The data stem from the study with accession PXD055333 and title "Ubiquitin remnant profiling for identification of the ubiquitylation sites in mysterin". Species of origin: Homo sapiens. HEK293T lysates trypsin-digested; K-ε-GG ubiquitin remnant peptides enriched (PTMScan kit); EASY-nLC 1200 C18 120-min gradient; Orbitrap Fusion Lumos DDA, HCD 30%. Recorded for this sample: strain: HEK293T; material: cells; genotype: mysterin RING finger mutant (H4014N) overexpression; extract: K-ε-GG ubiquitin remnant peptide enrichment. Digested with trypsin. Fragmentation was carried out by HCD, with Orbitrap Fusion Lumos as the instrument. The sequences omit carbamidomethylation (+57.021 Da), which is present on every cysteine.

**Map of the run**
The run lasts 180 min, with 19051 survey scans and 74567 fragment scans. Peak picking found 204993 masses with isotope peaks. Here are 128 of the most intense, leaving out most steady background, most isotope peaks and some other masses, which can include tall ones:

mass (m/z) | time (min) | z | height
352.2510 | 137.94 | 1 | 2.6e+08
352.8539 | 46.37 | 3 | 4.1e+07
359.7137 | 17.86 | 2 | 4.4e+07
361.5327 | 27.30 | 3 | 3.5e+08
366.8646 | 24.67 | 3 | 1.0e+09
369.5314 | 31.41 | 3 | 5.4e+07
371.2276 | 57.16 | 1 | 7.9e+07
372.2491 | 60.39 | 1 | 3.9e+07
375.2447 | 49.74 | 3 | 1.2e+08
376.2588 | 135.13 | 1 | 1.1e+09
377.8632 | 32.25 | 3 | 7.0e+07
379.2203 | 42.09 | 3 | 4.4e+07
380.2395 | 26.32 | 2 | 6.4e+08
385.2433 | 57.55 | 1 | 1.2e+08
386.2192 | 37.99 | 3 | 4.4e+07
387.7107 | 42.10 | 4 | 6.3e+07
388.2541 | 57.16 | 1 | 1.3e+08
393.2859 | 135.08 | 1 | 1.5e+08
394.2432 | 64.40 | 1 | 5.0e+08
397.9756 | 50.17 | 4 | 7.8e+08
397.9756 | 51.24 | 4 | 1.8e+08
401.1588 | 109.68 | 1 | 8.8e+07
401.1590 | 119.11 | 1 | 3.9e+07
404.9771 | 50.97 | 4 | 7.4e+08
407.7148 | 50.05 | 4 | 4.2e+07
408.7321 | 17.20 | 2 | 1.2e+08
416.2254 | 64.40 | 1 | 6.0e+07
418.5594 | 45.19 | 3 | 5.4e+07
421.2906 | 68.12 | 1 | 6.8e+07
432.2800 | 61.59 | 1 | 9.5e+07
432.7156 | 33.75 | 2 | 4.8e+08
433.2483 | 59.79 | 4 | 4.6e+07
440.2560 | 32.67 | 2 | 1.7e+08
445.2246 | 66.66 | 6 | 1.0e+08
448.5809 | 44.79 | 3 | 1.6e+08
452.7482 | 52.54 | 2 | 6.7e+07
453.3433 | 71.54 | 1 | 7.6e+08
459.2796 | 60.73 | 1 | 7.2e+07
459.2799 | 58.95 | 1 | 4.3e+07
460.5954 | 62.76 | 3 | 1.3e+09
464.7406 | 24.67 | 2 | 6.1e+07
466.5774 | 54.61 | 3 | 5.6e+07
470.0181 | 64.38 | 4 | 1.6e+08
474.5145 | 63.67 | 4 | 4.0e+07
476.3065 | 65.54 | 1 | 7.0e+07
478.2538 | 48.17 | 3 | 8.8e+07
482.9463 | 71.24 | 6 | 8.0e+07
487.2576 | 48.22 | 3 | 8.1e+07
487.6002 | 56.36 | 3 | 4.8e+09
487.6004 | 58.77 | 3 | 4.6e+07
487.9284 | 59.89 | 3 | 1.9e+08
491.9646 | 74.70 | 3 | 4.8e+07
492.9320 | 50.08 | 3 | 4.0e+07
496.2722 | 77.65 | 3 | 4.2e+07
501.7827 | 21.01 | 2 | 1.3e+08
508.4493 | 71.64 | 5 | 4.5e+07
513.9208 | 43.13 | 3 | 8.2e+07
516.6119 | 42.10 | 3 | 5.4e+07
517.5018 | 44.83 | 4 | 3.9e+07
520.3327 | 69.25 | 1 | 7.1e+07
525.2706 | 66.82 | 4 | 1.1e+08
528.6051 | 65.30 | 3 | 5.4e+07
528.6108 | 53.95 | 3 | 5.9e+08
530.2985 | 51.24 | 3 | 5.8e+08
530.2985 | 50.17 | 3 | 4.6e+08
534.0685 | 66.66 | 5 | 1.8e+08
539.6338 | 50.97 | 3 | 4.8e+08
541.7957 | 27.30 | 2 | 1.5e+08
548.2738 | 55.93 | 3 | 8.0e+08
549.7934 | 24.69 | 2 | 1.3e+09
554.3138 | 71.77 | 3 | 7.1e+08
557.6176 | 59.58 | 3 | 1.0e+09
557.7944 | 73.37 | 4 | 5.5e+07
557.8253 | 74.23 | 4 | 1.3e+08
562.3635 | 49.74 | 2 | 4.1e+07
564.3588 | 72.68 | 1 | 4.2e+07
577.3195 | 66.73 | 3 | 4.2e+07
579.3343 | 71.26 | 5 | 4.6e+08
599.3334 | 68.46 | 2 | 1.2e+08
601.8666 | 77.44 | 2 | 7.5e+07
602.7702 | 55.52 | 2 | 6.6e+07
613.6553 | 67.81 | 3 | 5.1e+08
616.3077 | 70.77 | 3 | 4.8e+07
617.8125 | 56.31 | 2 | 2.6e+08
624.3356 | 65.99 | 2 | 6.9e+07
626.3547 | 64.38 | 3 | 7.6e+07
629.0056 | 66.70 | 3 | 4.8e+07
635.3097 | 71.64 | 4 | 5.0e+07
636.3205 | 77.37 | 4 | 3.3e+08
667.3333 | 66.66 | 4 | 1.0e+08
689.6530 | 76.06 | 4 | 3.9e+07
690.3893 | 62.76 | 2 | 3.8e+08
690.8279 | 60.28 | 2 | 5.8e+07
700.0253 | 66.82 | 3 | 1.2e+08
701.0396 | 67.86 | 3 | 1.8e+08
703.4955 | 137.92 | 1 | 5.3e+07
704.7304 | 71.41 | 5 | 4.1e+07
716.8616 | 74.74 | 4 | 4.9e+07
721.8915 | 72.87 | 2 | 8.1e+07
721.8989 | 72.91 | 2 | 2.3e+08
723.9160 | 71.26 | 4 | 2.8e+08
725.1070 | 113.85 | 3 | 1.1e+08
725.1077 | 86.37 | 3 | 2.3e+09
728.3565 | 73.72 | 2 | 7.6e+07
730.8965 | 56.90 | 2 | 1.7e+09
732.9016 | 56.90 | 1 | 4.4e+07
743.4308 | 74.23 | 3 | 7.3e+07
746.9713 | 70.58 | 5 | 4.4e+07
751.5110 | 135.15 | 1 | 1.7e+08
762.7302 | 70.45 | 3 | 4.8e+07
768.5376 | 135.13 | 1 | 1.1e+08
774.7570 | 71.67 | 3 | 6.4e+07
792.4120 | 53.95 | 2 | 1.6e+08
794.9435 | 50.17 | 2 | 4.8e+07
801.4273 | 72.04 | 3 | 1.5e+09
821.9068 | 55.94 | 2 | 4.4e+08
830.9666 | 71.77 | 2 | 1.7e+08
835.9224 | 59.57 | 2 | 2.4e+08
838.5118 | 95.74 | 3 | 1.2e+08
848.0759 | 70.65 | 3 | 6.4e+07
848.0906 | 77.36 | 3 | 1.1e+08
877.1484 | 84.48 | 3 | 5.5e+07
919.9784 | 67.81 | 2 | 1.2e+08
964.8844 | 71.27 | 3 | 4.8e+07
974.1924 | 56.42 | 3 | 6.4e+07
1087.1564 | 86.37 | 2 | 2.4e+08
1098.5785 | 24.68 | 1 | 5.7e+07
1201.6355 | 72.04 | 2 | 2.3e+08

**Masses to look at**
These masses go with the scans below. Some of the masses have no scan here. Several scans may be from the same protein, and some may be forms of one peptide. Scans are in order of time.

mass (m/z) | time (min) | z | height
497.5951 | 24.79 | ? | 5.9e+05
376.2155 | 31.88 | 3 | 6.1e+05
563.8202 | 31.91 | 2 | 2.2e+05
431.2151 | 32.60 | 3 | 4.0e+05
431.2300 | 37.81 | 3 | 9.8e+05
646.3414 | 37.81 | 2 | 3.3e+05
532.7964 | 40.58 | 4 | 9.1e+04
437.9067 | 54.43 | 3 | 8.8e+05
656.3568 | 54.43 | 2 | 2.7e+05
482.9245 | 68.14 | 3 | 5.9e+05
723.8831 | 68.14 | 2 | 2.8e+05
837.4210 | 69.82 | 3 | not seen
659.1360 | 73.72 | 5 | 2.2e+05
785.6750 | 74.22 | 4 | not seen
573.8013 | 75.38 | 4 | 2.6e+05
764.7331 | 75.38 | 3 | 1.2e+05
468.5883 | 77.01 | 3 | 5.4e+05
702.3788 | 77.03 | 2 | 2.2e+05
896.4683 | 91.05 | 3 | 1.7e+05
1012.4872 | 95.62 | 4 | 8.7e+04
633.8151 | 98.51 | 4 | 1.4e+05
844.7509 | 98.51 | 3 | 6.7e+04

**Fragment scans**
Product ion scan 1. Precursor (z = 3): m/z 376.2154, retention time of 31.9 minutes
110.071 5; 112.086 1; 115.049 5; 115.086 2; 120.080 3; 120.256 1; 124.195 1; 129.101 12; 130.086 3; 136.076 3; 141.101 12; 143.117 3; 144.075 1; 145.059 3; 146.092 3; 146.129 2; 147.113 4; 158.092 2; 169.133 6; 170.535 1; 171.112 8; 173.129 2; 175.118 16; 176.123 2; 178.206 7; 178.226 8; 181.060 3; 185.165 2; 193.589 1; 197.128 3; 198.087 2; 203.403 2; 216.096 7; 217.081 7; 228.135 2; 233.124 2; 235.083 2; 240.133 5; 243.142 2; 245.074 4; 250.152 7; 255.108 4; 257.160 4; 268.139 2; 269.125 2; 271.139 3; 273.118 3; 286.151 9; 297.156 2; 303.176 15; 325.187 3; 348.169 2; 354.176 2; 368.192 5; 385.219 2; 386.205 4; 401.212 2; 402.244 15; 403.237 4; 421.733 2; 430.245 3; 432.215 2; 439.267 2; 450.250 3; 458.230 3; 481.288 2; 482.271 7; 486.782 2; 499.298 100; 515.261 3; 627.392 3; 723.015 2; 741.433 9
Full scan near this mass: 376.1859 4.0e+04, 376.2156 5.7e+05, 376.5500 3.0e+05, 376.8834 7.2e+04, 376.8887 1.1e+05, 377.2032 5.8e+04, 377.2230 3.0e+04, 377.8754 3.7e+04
Peak assignments: 175.118 -> y1 +R | 303.176 -> y2 +Q | 402.244 -> y3 +V | 499.298 -> y4 +P | 250.152 -> y4^2 | 741.433 -> y5 +K[GG] | 171.112 -> b2 +LG | 386.205 -> b4 +SQ | 158.092 -> y1-NH3 | 286.151 -> y2-NH3 | 385.219 -> y3-NH3 | 481.288 -> y4-H2O | 482.271 -> y4-NH3 | 240.133 -> b3-H2O | 368.192 -> b4-H2O | 143.117 -> a2 | 145.059 -> internal GS | 169.133 -> internal PV-CO | 197.128 -> internal PV | 198.087 -> internal SQ-H2O | 216.096 -> internal SQ | 228.135 -> internal VQ | 255.108 -> internal GSQ-H2O | 273.118 -> internal GSQ | 325.187 -> internal PVQ | 439.267 -> internal K[GG]PV | 458.230 -> internal SQK[GG] | 112.086 -> immonium R-NH3 | 176.123 -> y1 iso1
Peptide matches: {"LGSQK[GG]PVQR": "near certain, 99%"}
Protein: Tonsoku-like protein (TONSL, Q96HA7)

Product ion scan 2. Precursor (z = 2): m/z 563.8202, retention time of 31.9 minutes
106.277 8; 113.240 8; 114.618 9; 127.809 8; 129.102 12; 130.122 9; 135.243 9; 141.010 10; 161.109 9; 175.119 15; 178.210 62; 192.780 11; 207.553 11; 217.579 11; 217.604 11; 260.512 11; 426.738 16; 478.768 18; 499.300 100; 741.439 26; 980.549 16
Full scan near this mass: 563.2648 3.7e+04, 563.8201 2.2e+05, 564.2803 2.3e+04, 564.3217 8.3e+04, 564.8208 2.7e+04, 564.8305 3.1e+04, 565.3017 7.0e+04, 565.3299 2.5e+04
Same neutral mass as scan 1, in a different charge state and at about the same time. The peaks in common include scan 1's y1, y4 and y5.
Peak assignments: 175.119 -> y1 +R | 499.300 -> y4 +PVQ | 741.439 -> y5 +K[GG] | 478.768 -> y7^2 +SQ | 426.738 -> y6-NH3^2
Peptide matches: {"LGSQK[GG]PVQR": "near certain, 99%"}
Protein: Tonsoku-like protein (TONSL, Q96HA7)

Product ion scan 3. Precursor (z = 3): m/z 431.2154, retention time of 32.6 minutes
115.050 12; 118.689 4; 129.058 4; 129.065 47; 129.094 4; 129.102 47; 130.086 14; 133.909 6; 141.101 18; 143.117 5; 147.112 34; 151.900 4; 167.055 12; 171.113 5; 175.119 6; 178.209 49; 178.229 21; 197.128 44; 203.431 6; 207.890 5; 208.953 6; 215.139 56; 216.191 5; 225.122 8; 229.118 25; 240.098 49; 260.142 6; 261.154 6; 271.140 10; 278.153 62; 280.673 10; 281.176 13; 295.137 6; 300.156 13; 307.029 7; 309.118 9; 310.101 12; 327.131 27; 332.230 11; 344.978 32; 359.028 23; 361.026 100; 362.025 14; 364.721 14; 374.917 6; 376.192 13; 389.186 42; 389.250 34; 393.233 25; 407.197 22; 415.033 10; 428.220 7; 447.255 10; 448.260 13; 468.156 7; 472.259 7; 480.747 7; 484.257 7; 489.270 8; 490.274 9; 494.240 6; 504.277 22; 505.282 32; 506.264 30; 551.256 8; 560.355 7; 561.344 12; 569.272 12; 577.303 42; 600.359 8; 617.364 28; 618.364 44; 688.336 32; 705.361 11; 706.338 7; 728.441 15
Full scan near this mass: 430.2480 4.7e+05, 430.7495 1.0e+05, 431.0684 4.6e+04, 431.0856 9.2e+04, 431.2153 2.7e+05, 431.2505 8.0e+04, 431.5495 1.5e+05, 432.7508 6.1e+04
Peak assignments: nothing assigned
Peptide matches: no reliable match

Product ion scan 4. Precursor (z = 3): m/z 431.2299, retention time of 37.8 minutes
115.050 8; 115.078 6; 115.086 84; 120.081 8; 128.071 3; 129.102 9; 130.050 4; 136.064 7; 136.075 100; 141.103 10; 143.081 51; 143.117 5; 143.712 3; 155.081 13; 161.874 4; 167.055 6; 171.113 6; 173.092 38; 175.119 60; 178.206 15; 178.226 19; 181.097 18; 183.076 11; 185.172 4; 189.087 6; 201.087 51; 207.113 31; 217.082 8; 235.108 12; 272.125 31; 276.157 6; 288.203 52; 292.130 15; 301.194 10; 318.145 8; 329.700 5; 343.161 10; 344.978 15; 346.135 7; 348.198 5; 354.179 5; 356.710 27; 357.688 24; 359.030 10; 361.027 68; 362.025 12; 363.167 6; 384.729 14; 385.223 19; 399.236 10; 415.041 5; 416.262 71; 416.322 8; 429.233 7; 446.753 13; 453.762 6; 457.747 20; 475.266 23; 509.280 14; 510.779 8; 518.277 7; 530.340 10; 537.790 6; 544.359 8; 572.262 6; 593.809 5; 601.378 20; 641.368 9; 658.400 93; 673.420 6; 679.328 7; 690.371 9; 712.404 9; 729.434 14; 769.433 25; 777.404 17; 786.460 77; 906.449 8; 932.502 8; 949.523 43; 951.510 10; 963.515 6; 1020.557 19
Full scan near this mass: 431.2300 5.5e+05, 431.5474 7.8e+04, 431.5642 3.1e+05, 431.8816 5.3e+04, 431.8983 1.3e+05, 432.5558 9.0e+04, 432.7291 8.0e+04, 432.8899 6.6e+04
Peak assignments: 175.119 -> y1 +R | 288.203 -> y2 +L | 416.262 -> y3 +Q | 658.400 -> y4 +K[GG] | 329.700 -> y4^2 | 786.460 -> y5 +Q | 949.523 -> y6 +Y | 475.266 -> y6^2 | 1020.557 -> y7 +A | 510.779 -> y7^2 | 143.081 -> b2 +AA | 272.125 -> b3 +E | 343.161 -> b4 +A | 399.236 -> y3-NH3 | 641.368 -> y4-NH3 | 769.433 -> y5-NH3 | 385.223 -> y5-NH3^2 | 932.502 -> y6-NH3 | 115.086 -> a2 | 173.092 -> internal AE-CO | 183.076 -> internal AE-H2O | 201.087 -> internal AE | 207.113 -> internal AY-CO | 235.108 -> internal AY | 292.130 -> internal YQ | 363.167 -> internal AYQ | 136.075 -> immonium Y
Peptide matches: {"AAEAYQK[GG]QLR": "near certain, 99%"}
Protein: Tonsoku-like protein (TONSL, Q96HA7)

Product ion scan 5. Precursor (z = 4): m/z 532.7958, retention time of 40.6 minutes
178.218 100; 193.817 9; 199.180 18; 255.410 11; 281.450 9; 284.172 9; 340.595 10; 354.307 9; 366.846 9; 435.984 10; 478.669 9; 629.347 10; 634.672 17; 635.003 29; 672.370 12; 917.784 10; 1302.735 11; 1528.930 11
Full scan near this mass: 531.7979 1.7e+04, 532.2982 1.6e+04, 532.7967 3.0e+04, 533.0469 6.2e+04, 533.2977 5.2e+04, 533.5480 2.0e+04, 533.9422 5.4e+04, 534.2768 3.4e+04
Peak assignments: nothing assigned
Peptide matches: no reliable match

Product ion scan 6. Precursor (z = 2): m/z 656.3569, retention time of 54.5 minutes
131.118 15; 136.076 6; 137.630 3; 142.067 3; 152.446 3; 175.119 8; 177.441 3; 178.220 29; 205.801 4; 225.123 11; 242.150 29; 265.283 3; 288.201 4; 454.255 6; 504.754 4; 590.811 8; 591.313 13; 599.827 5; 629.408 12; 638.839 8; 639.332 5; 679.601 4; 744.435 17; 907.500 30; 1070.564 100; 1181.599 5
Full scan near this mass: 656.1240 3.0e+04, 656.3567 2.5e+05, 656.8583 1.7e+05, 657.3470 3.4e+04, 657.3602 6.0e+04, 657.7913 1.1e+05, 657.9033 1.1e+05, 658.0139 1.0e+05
Peak assignments: 175.119 -> y1 +R | 288.201 -> y2 +L | 629.408 -> y4 +K[GG]V | 744.435 -> y5 +D | 907.500 -> y6 +Y | 454.255 -> y6^2 | 1070.564 -> y7 +Y | 242.150 -> b2 +LQ | 1181.599 -> y8-NH3 | 590.811 -> y8-H2O^2 | 225.123 -> b2-NH3 | 136.076 -> immonium Y
Peptide matches: {"LQYYDK[GG]VLR": "near certain, 99%"}
Protein: Nuclear pore complex protein Nup160 (NUP160, Q12769)

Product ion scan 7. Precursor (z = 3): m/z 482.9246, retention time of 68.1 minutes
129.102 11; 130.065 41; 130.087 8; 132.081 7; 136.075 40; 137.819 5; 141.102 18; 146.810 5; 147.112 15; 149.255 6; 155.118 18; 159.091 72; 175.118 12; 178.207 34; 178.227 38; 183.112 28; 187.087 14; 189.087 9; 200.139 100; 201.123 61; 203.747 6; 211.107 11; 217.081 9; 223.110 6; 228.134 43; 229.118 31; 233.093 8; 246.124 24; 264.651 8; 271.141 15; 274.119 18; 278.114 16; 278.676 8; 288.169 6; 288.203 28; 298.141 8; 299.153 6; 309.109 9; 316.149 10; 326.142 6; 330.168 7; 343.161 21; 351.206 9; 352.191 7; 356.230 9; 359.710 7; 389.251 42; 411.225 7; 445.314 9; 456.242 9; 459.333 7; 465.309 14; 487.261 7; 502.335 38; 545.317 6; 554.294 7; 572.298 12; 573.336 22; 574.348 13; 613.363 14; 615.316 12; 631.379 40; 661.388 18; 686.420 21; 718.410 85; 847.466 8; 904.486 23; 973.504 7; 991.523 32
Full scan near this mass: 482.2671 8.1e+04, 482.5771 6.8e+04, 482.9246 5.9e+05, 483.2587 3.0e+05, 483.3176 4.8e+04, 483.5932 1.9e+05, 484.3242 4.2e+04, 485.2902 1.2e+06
Peak assignments: 147.112 -> y1 +K | 389.251 -> y2 +K[GG] | 502.335 -> y3 +L | 631.379 -> y4 +E | 718.410 -> y5 +S | 359.710 -> y5^2 | 904.486 -> y6 +W | 991.523 -> y7 +S | 228.134 -> b2 +NL | 343.161 -> b3 +D | 456.242 -> b4 +L | 129.102 -> y1-H2O | 130.087 -> y1-NH3 | 613.363 -> y4-H2O | 973.504 -> y7-H2O | 487.261 -> y7-H2O^2 | 211.107 -> b2-NH3 | 200.139 -> a2 | 183.112 -> internal LS-H2O | 189.087 -> internal SE-CO | 201.123 -> internal LS | 217.081 -> internal SE | 229.118 -> internal LD | 246.124 -> internal SW-CO | 274.119 -> internal SW | 298.141 -> internal DLS-H2O | 316.149 -> internal DLS | 330.168 -> internal SEL | 356.230 -> internal LK[GG] | 159.091 -> immonium W
Peptide matches: {"NLDLSWSELK[GG]K": "near certain, 99%"}
Protein: Nuclear pore complex protein Nup160 (NUP160, Q12769)

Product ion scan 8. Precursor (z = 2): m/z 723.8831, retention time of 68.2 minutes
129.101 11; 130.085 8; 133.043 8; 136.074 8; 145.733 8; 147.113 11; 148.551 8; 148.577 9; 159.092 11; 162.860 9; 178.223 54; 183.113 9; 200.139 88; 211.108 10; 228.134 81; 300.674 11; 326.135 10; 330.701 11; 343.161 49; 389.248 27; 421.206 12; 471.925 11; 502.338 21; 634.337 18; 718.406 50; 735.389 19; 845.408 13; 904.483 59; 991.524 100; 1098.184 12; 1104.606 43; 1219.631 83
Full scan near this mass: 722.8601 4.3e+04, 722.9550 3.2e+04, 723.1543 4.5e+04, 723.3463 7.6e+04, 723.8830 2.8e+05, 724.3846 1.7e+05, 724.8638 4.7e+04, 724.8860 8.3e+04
Same neutral mass as scan 7, at another charge and at about the same time. Shared peaks include that scan's b2, b3, y1, y2, y3, y5, y6 and y7.
Peak assignments: 147.113 -> y1 +K | 389.248 -> y2 +K[GG] | 502.338 -> y3 +L | 718.406 -> y5 +SE | 904.483 -> y6 +W | 991.524 -> y7 +S | 1104.606 -> y8 +L | 1219.631 -> y9 +D | 228.134 -> b2 +NL | 343.161 -> b3 +D | 129.101 -> y1-H2O | 130.085 -> y1-NH3 | 211.108 -> b2-NH3 | 326.135 -> b3-NH3 | 200.139 -> a2 | 159.092 -> immonium W
Peptide matches: {"NLDLSWSELK[GG]K": "near certain, 99%"}
Protein: Nuclear pore complex protein Nup160 (NUP160, Q12769)

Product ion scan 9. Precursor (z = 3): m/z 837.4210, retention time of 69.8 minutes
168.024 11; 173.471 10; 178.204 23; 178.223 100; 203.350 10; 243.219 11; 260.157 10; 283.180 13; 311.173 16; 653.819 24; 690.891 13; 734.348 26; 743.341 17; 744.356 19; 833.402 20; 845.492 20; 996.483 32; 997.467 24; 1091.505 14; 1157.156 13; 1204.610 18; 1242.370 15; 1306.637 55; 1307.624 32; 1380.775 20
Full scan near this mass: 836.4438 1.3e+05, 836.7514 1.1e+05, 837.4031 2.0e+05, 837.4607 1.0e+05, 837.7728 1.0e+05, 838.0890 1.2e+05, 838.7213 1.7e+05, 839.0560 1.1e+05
Peak assignments: 734.348 -> y6 | 833.402 -> y7 +V | 996.483 -> y8 +Y | 1306.637 -> y12 | 653.819 -> y12^2 | 1204.610 -> b9 | 311.173 -> internal PGGV
Peptide matches: {"LK[GG]FQNCSVLPGGVYVSETQNR": "toss-up, 60%"}
Protein: Nuclear pore complex protein Nup160 (NUP160, Q12769), if the peptide is right

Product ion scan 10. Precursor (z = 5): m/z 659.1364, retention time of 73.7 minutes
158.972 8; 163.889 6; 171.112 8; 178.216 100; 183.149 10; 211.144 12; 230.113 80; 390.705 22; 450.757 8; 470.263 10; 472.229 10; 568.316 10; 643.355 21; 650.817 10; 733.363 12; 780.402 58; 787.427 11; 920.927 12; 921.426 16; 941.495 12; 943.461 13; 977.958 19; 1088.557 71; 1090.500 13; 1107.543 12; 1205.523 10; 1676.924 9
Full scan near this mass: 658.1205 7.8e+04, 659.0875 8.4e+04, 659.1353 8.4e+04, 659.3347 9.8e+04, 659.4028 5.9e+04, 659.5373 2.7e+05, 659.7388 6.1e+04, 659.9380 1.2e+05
Peak assignments: 568.316 -> y5 | 780.402 -> y7 +PD | 390.705 -> y7^2 | 943.461 -> y8 +Y | 472.229 -> y8^2 | 920.927 -> y16^2 | 171.112 -> b2 +LG | 1676.924 -> b15-H2O | 921.426 -> y16^2 iso1
Peptide matches: {"LGVTANDVK[GG]NVIIWGNHSSTQYPDVNHAK": "toss-up, 60%"}
Protein: Malate dehydrogenase, cytoplasmic (MDH1, P40925), if the peptide is right

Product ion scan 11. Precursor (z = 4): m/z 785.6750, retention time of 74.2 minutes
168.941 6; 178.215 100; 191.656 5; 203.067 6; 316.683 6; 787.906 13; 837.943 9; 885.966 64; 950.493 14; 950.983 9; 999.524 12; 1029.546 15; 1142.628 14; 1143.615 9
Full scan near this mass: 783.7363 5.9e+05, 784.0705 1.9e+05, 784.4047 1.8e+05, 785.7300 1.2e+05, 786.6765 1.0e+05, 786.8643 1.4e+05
Peak assignments: 787.906 -> y14^2 | 885.966 -> y16^2 +PV | 999.524 -> y18^2 +VQ | 1029.546 -> b8 | 1142.628 -> b9 +I
Peptide matches: {"LIRPEYAWIVQPVSGAVYDRPGASPK[GG]R": "toss-up, 60%"}
Protein: Nuclear pore complex protein Nup160 (NUP160, Q12769), if the peptide is right

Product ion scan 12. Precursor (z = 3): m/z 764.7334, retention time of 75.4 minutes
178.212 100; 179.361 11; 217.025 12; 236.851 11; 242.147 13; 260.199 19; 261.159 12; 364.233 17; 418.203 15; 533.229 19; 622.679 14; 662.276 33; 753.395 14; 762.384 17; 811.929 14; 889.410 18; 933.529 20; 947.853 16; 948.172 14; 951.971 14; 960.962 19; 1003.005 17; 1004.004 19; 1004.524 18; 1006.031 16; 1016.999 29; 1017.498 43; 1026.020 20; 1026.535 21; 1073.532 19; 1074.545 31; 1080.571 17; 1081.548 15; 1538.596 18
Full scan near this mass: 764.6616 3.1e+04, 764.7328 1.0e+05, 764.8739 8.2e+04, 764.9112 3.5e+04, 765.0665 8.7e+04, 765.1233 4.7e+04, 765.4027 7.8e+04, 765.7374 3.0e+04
Peak assignments: 260.199 -> y2 +LK | 1004.524 -> y8 | 762.384 -> y13^2 | 811.929 -> y14^2 +V | 1026.020 -> y17^2 +GK[GG]E | 242.147 -> b2 +LQ | 1016.999 -> b17^2 | 1073.532 -> b18^2 +L | 753.395 -> y13-H2O^2 | 1017.498 -> y17-NH3^2 | 1081.548 -> y18-NH3^2
Peptide matches: {"LQGK[GG]EVGVYEALKDDSWLK": "very likely, 90%"}
Protein: Malate dehydrogenase, cytoplasmic (MDH1, P40925)

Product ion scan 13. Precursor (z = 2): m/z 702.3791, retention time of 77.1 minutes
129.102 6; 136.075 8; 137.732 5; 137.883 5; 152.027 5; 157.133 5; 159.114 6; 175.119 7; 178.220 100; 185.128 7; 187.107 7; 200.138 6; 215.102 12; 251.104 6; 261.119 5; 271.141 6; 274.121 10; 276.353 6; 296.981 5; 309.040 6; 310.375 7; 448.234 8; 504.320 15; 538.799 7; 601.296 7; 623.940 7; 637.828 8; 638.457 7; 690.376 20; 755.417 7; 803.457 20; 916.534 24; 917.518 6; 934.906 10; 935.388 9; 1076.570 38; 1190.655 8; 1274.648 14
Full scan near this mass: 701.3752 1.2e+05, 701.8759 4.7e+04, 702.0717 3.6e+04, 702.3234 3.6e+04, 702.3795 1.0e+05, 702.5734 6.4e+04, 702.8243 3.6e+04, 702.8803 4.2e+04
Peak assignments: 175.119 -> y1 +R | 448.234 -> y3 +CL | 690.376 -> y4 +K[GG] | 803.457 -> y5 +I | 916.534 -> y6 +L | 1076.570 -> y7 +C | 215.102 -> b2 +DV | 601.296 -> b5 +ICL | 187.107 -> a2
Peptide matches: {"DVICLIK[GG]CLR": "near certain, 99%"}
Protein: Nuclear pore complex protein Nup160 (NUP160, Q12769)

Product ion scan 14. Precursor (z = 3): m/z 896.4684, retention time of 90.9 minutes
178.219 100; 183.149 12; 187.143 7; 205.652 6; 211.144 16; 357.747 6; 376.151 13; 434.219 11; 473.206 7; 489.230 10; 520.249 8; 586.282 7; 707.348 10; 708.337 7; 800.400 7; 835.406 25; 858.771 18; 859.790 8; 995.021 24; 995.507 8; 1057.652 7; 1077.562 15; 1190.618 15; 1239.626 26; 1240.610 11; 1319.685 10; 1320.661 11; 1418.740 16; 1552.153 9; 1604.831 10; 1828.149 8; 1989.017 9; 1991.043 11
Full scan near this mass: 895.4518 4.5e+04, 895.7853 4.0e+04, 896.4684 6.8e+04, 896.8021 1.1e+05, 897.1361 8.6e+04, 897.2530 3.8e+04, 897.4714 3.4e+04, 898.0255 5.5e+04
Peak assignments: 434.219 -> y3 +MQR | 707.348 -> y6 +SSV | 835.406 -> y7 +Q | 1077.562 -> y8 +K[GG] | 1190.618 -> y9 +L | 1319.685 -> y10 +E | 1418.740 -> y11 +V | 1604.831 -> y13 +SV | 1989.017 -> y17 | 995.021 -> y17^2 | 858.771 -> y22^3 | 211.144 -> b2 +LP | 586.282 -> b5 +PYD | 183.149 -> a2 | 376.151 -> internal PYD | 489.230 -> internal PYDI
Peptide matches: {"LPPYDIPGMVSVVELK[GG]QSSVMQR": "near certain, 99%"}
Protein: Nuclear pore complex protein Nup160 (NUP160, Q12769)

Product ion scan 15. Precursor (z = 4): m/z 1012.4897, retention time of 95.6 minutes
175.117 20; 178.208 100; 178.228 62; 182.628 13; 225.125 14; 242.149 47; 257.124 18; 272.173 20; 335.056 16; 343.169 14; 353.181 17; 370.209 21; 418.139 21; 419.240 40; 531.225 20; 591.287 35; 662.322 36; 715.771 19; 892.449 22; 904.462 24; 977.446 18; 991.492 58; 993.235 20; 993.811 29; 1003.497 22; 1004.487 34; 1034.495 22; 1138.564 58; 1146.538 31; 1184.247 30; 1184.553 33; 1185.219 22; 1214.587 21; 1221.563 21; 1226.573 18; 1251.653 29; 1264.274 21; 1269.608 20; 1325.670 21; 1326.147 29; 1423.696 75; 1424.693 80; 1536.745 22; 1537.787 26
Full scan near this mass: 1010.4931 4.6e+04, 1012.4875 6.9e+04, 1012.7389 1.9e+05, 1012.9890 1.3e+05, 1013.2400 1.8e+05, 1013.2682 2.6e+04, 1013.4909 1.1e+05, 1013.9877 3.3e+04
Peak assignments: 175.117 -> y1 +R | 272.173 -> y2 +P | 419.240 -> y3 +F | 591.287 -> y5 +GD | 662.322 -> y6 +A | 904.462 -> y7 +K[GG] | 991.492 -> y8 +S | 1138.564 -> y9 +F | 1251.653 -> y10 +L | 1423.696 -> y12 +GD | 977.446 -> y16^2 | 1184.553 -> y20^2 | 1226.573 -> y32^3 | 242.149 -> b2 +LQ | 370.209 -> b3 +Q | 225.125 -> b2-NH3 | 353.181 -> b3-NH3 | 257.124 -> internal QQ | 343.169 -> internal EGR | 418.139 -> internal CEQ | 531.225 -> internal ICEQ | 1424.693 -> y12 iso1
Peptide matches: {"LQQQLEEAEGRDPQGAMVICEQLGDLFSK[GG]AGDFPR": "very likely, 90%"}
Protein: Tonsoku-like protein (TONSL, Q96HA7)

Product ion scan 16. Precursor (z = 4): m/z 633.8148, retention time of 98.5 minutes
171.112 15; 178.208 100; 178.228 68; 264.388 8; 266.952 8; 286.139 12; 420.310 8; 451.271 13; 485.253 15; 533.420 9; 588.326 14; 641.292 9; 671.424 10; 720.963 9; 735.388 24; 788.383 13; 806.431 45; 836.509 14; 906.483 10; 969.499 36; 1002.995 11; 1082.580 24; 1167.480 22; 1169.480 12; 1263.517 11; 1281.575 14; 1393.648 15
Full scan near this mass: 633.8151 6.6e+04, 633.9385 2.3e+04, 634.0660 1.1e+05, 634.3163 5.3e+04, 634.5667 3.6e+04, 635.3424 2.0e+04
Peak assignments: 451.271 -> y3 +IYR | 588.326 -> y4 +H | 735.388 -> y5 +F | 806.431 -> y6 +A | 969.499 -> y7 +Y | 485.253 -> y7^2 | 1082.580 -> y8 +L | 171.112 -> b2 +AV | 286.139 -> b3 +D
Peptide matches: {"AVDLMTHNYYELLYAFHIYR": "very likely, 90%"}
Protein: Nuclear pore complex protein Nup160 (NUP160, Q12769)

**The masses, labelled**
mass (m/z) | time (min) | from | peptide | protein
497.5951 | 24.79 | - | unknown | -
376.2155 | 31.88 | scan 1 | LGSQK[GG]PVQR | TONSL
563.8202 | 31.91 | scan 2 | LGSQK[GG]PVQR | TONSL
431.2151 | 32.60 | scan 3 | unknown | -
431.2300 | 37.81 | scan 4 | AAEAYQK[GG]QLR | TONSL
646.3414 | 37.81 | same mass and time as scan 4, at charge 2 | AAEAYQK[GG]QLR | TONSL
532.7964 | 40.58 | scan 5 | unknown | -
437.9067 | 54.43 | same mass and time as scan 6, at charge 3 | LQYYDK[GG]VLR | NUP160
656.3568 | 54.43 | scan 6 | LQYYDK[GG]VLR | NUP160
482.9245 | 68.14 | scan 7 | NLDLSWSELK[GG]K | NUP160
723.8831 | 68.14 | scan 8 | NLDLSWSELK[GG]K | NUP160
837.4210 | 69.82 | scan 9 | LK[GG]FQNCSVLPGGVYVSETQNR (uncertain) | NUP160, if the peptide is right
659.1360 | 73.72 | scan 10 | LGVTANDVK[GG]NVIIWGNHSSTQYPDVNHAK (uncertain) | MDH1, if the peptide is right
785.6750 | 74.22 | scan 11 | LIRPEYAWIVQPVSGAVYDRPGASPK[GG]R (uncertain) | NUP160, if the peptide is right
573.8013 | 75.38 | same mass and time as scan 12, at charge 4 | LQGK[GG]EVGVYEALKDDSWLK | MDH1
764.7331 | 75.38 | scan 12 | LQGK[GG]EVGVYEALKDDSWLK | MDH1
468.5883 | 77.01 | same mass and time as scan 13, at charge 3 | DVICLIK[GG]CLR | NUP160
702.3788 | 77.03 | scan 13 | DVICLIK[GG]CLR | NUP160
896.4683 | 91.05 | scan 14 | LPPYDIPGMVSVVELK[GG]QSSVMQR | NUP160
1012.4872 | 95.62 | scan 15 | LQQQLEEAEGRDPQGAMVICEQLGDLFSK[GG]AGDFPR | TONSL
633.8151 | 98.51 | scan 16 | AVDLMTHNYYELLYAFHIYR | NUP160
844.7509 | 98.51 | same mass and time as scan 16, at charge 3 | AVDLMTHNYYELLYAFHIYR | NUP160

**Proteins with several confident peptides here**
- Scans 1, 2, 4 and 15: 3 peptides of Tonsoku-like protein (TONSL, Q96HA7). These scans cover residues 271-279 and 295-339 of its 1378 residues.
- Scans 6, 7, 8, 13, 14 and 16: 5 peptides of Nuclear pore complex protein Nup160 (NUP160, Q12769). These scans cover residues 243-265, 486-496, 602-611, 960-968 and 1072-1091 of its 1436 residues. Scans 9 and 11 may belong here too.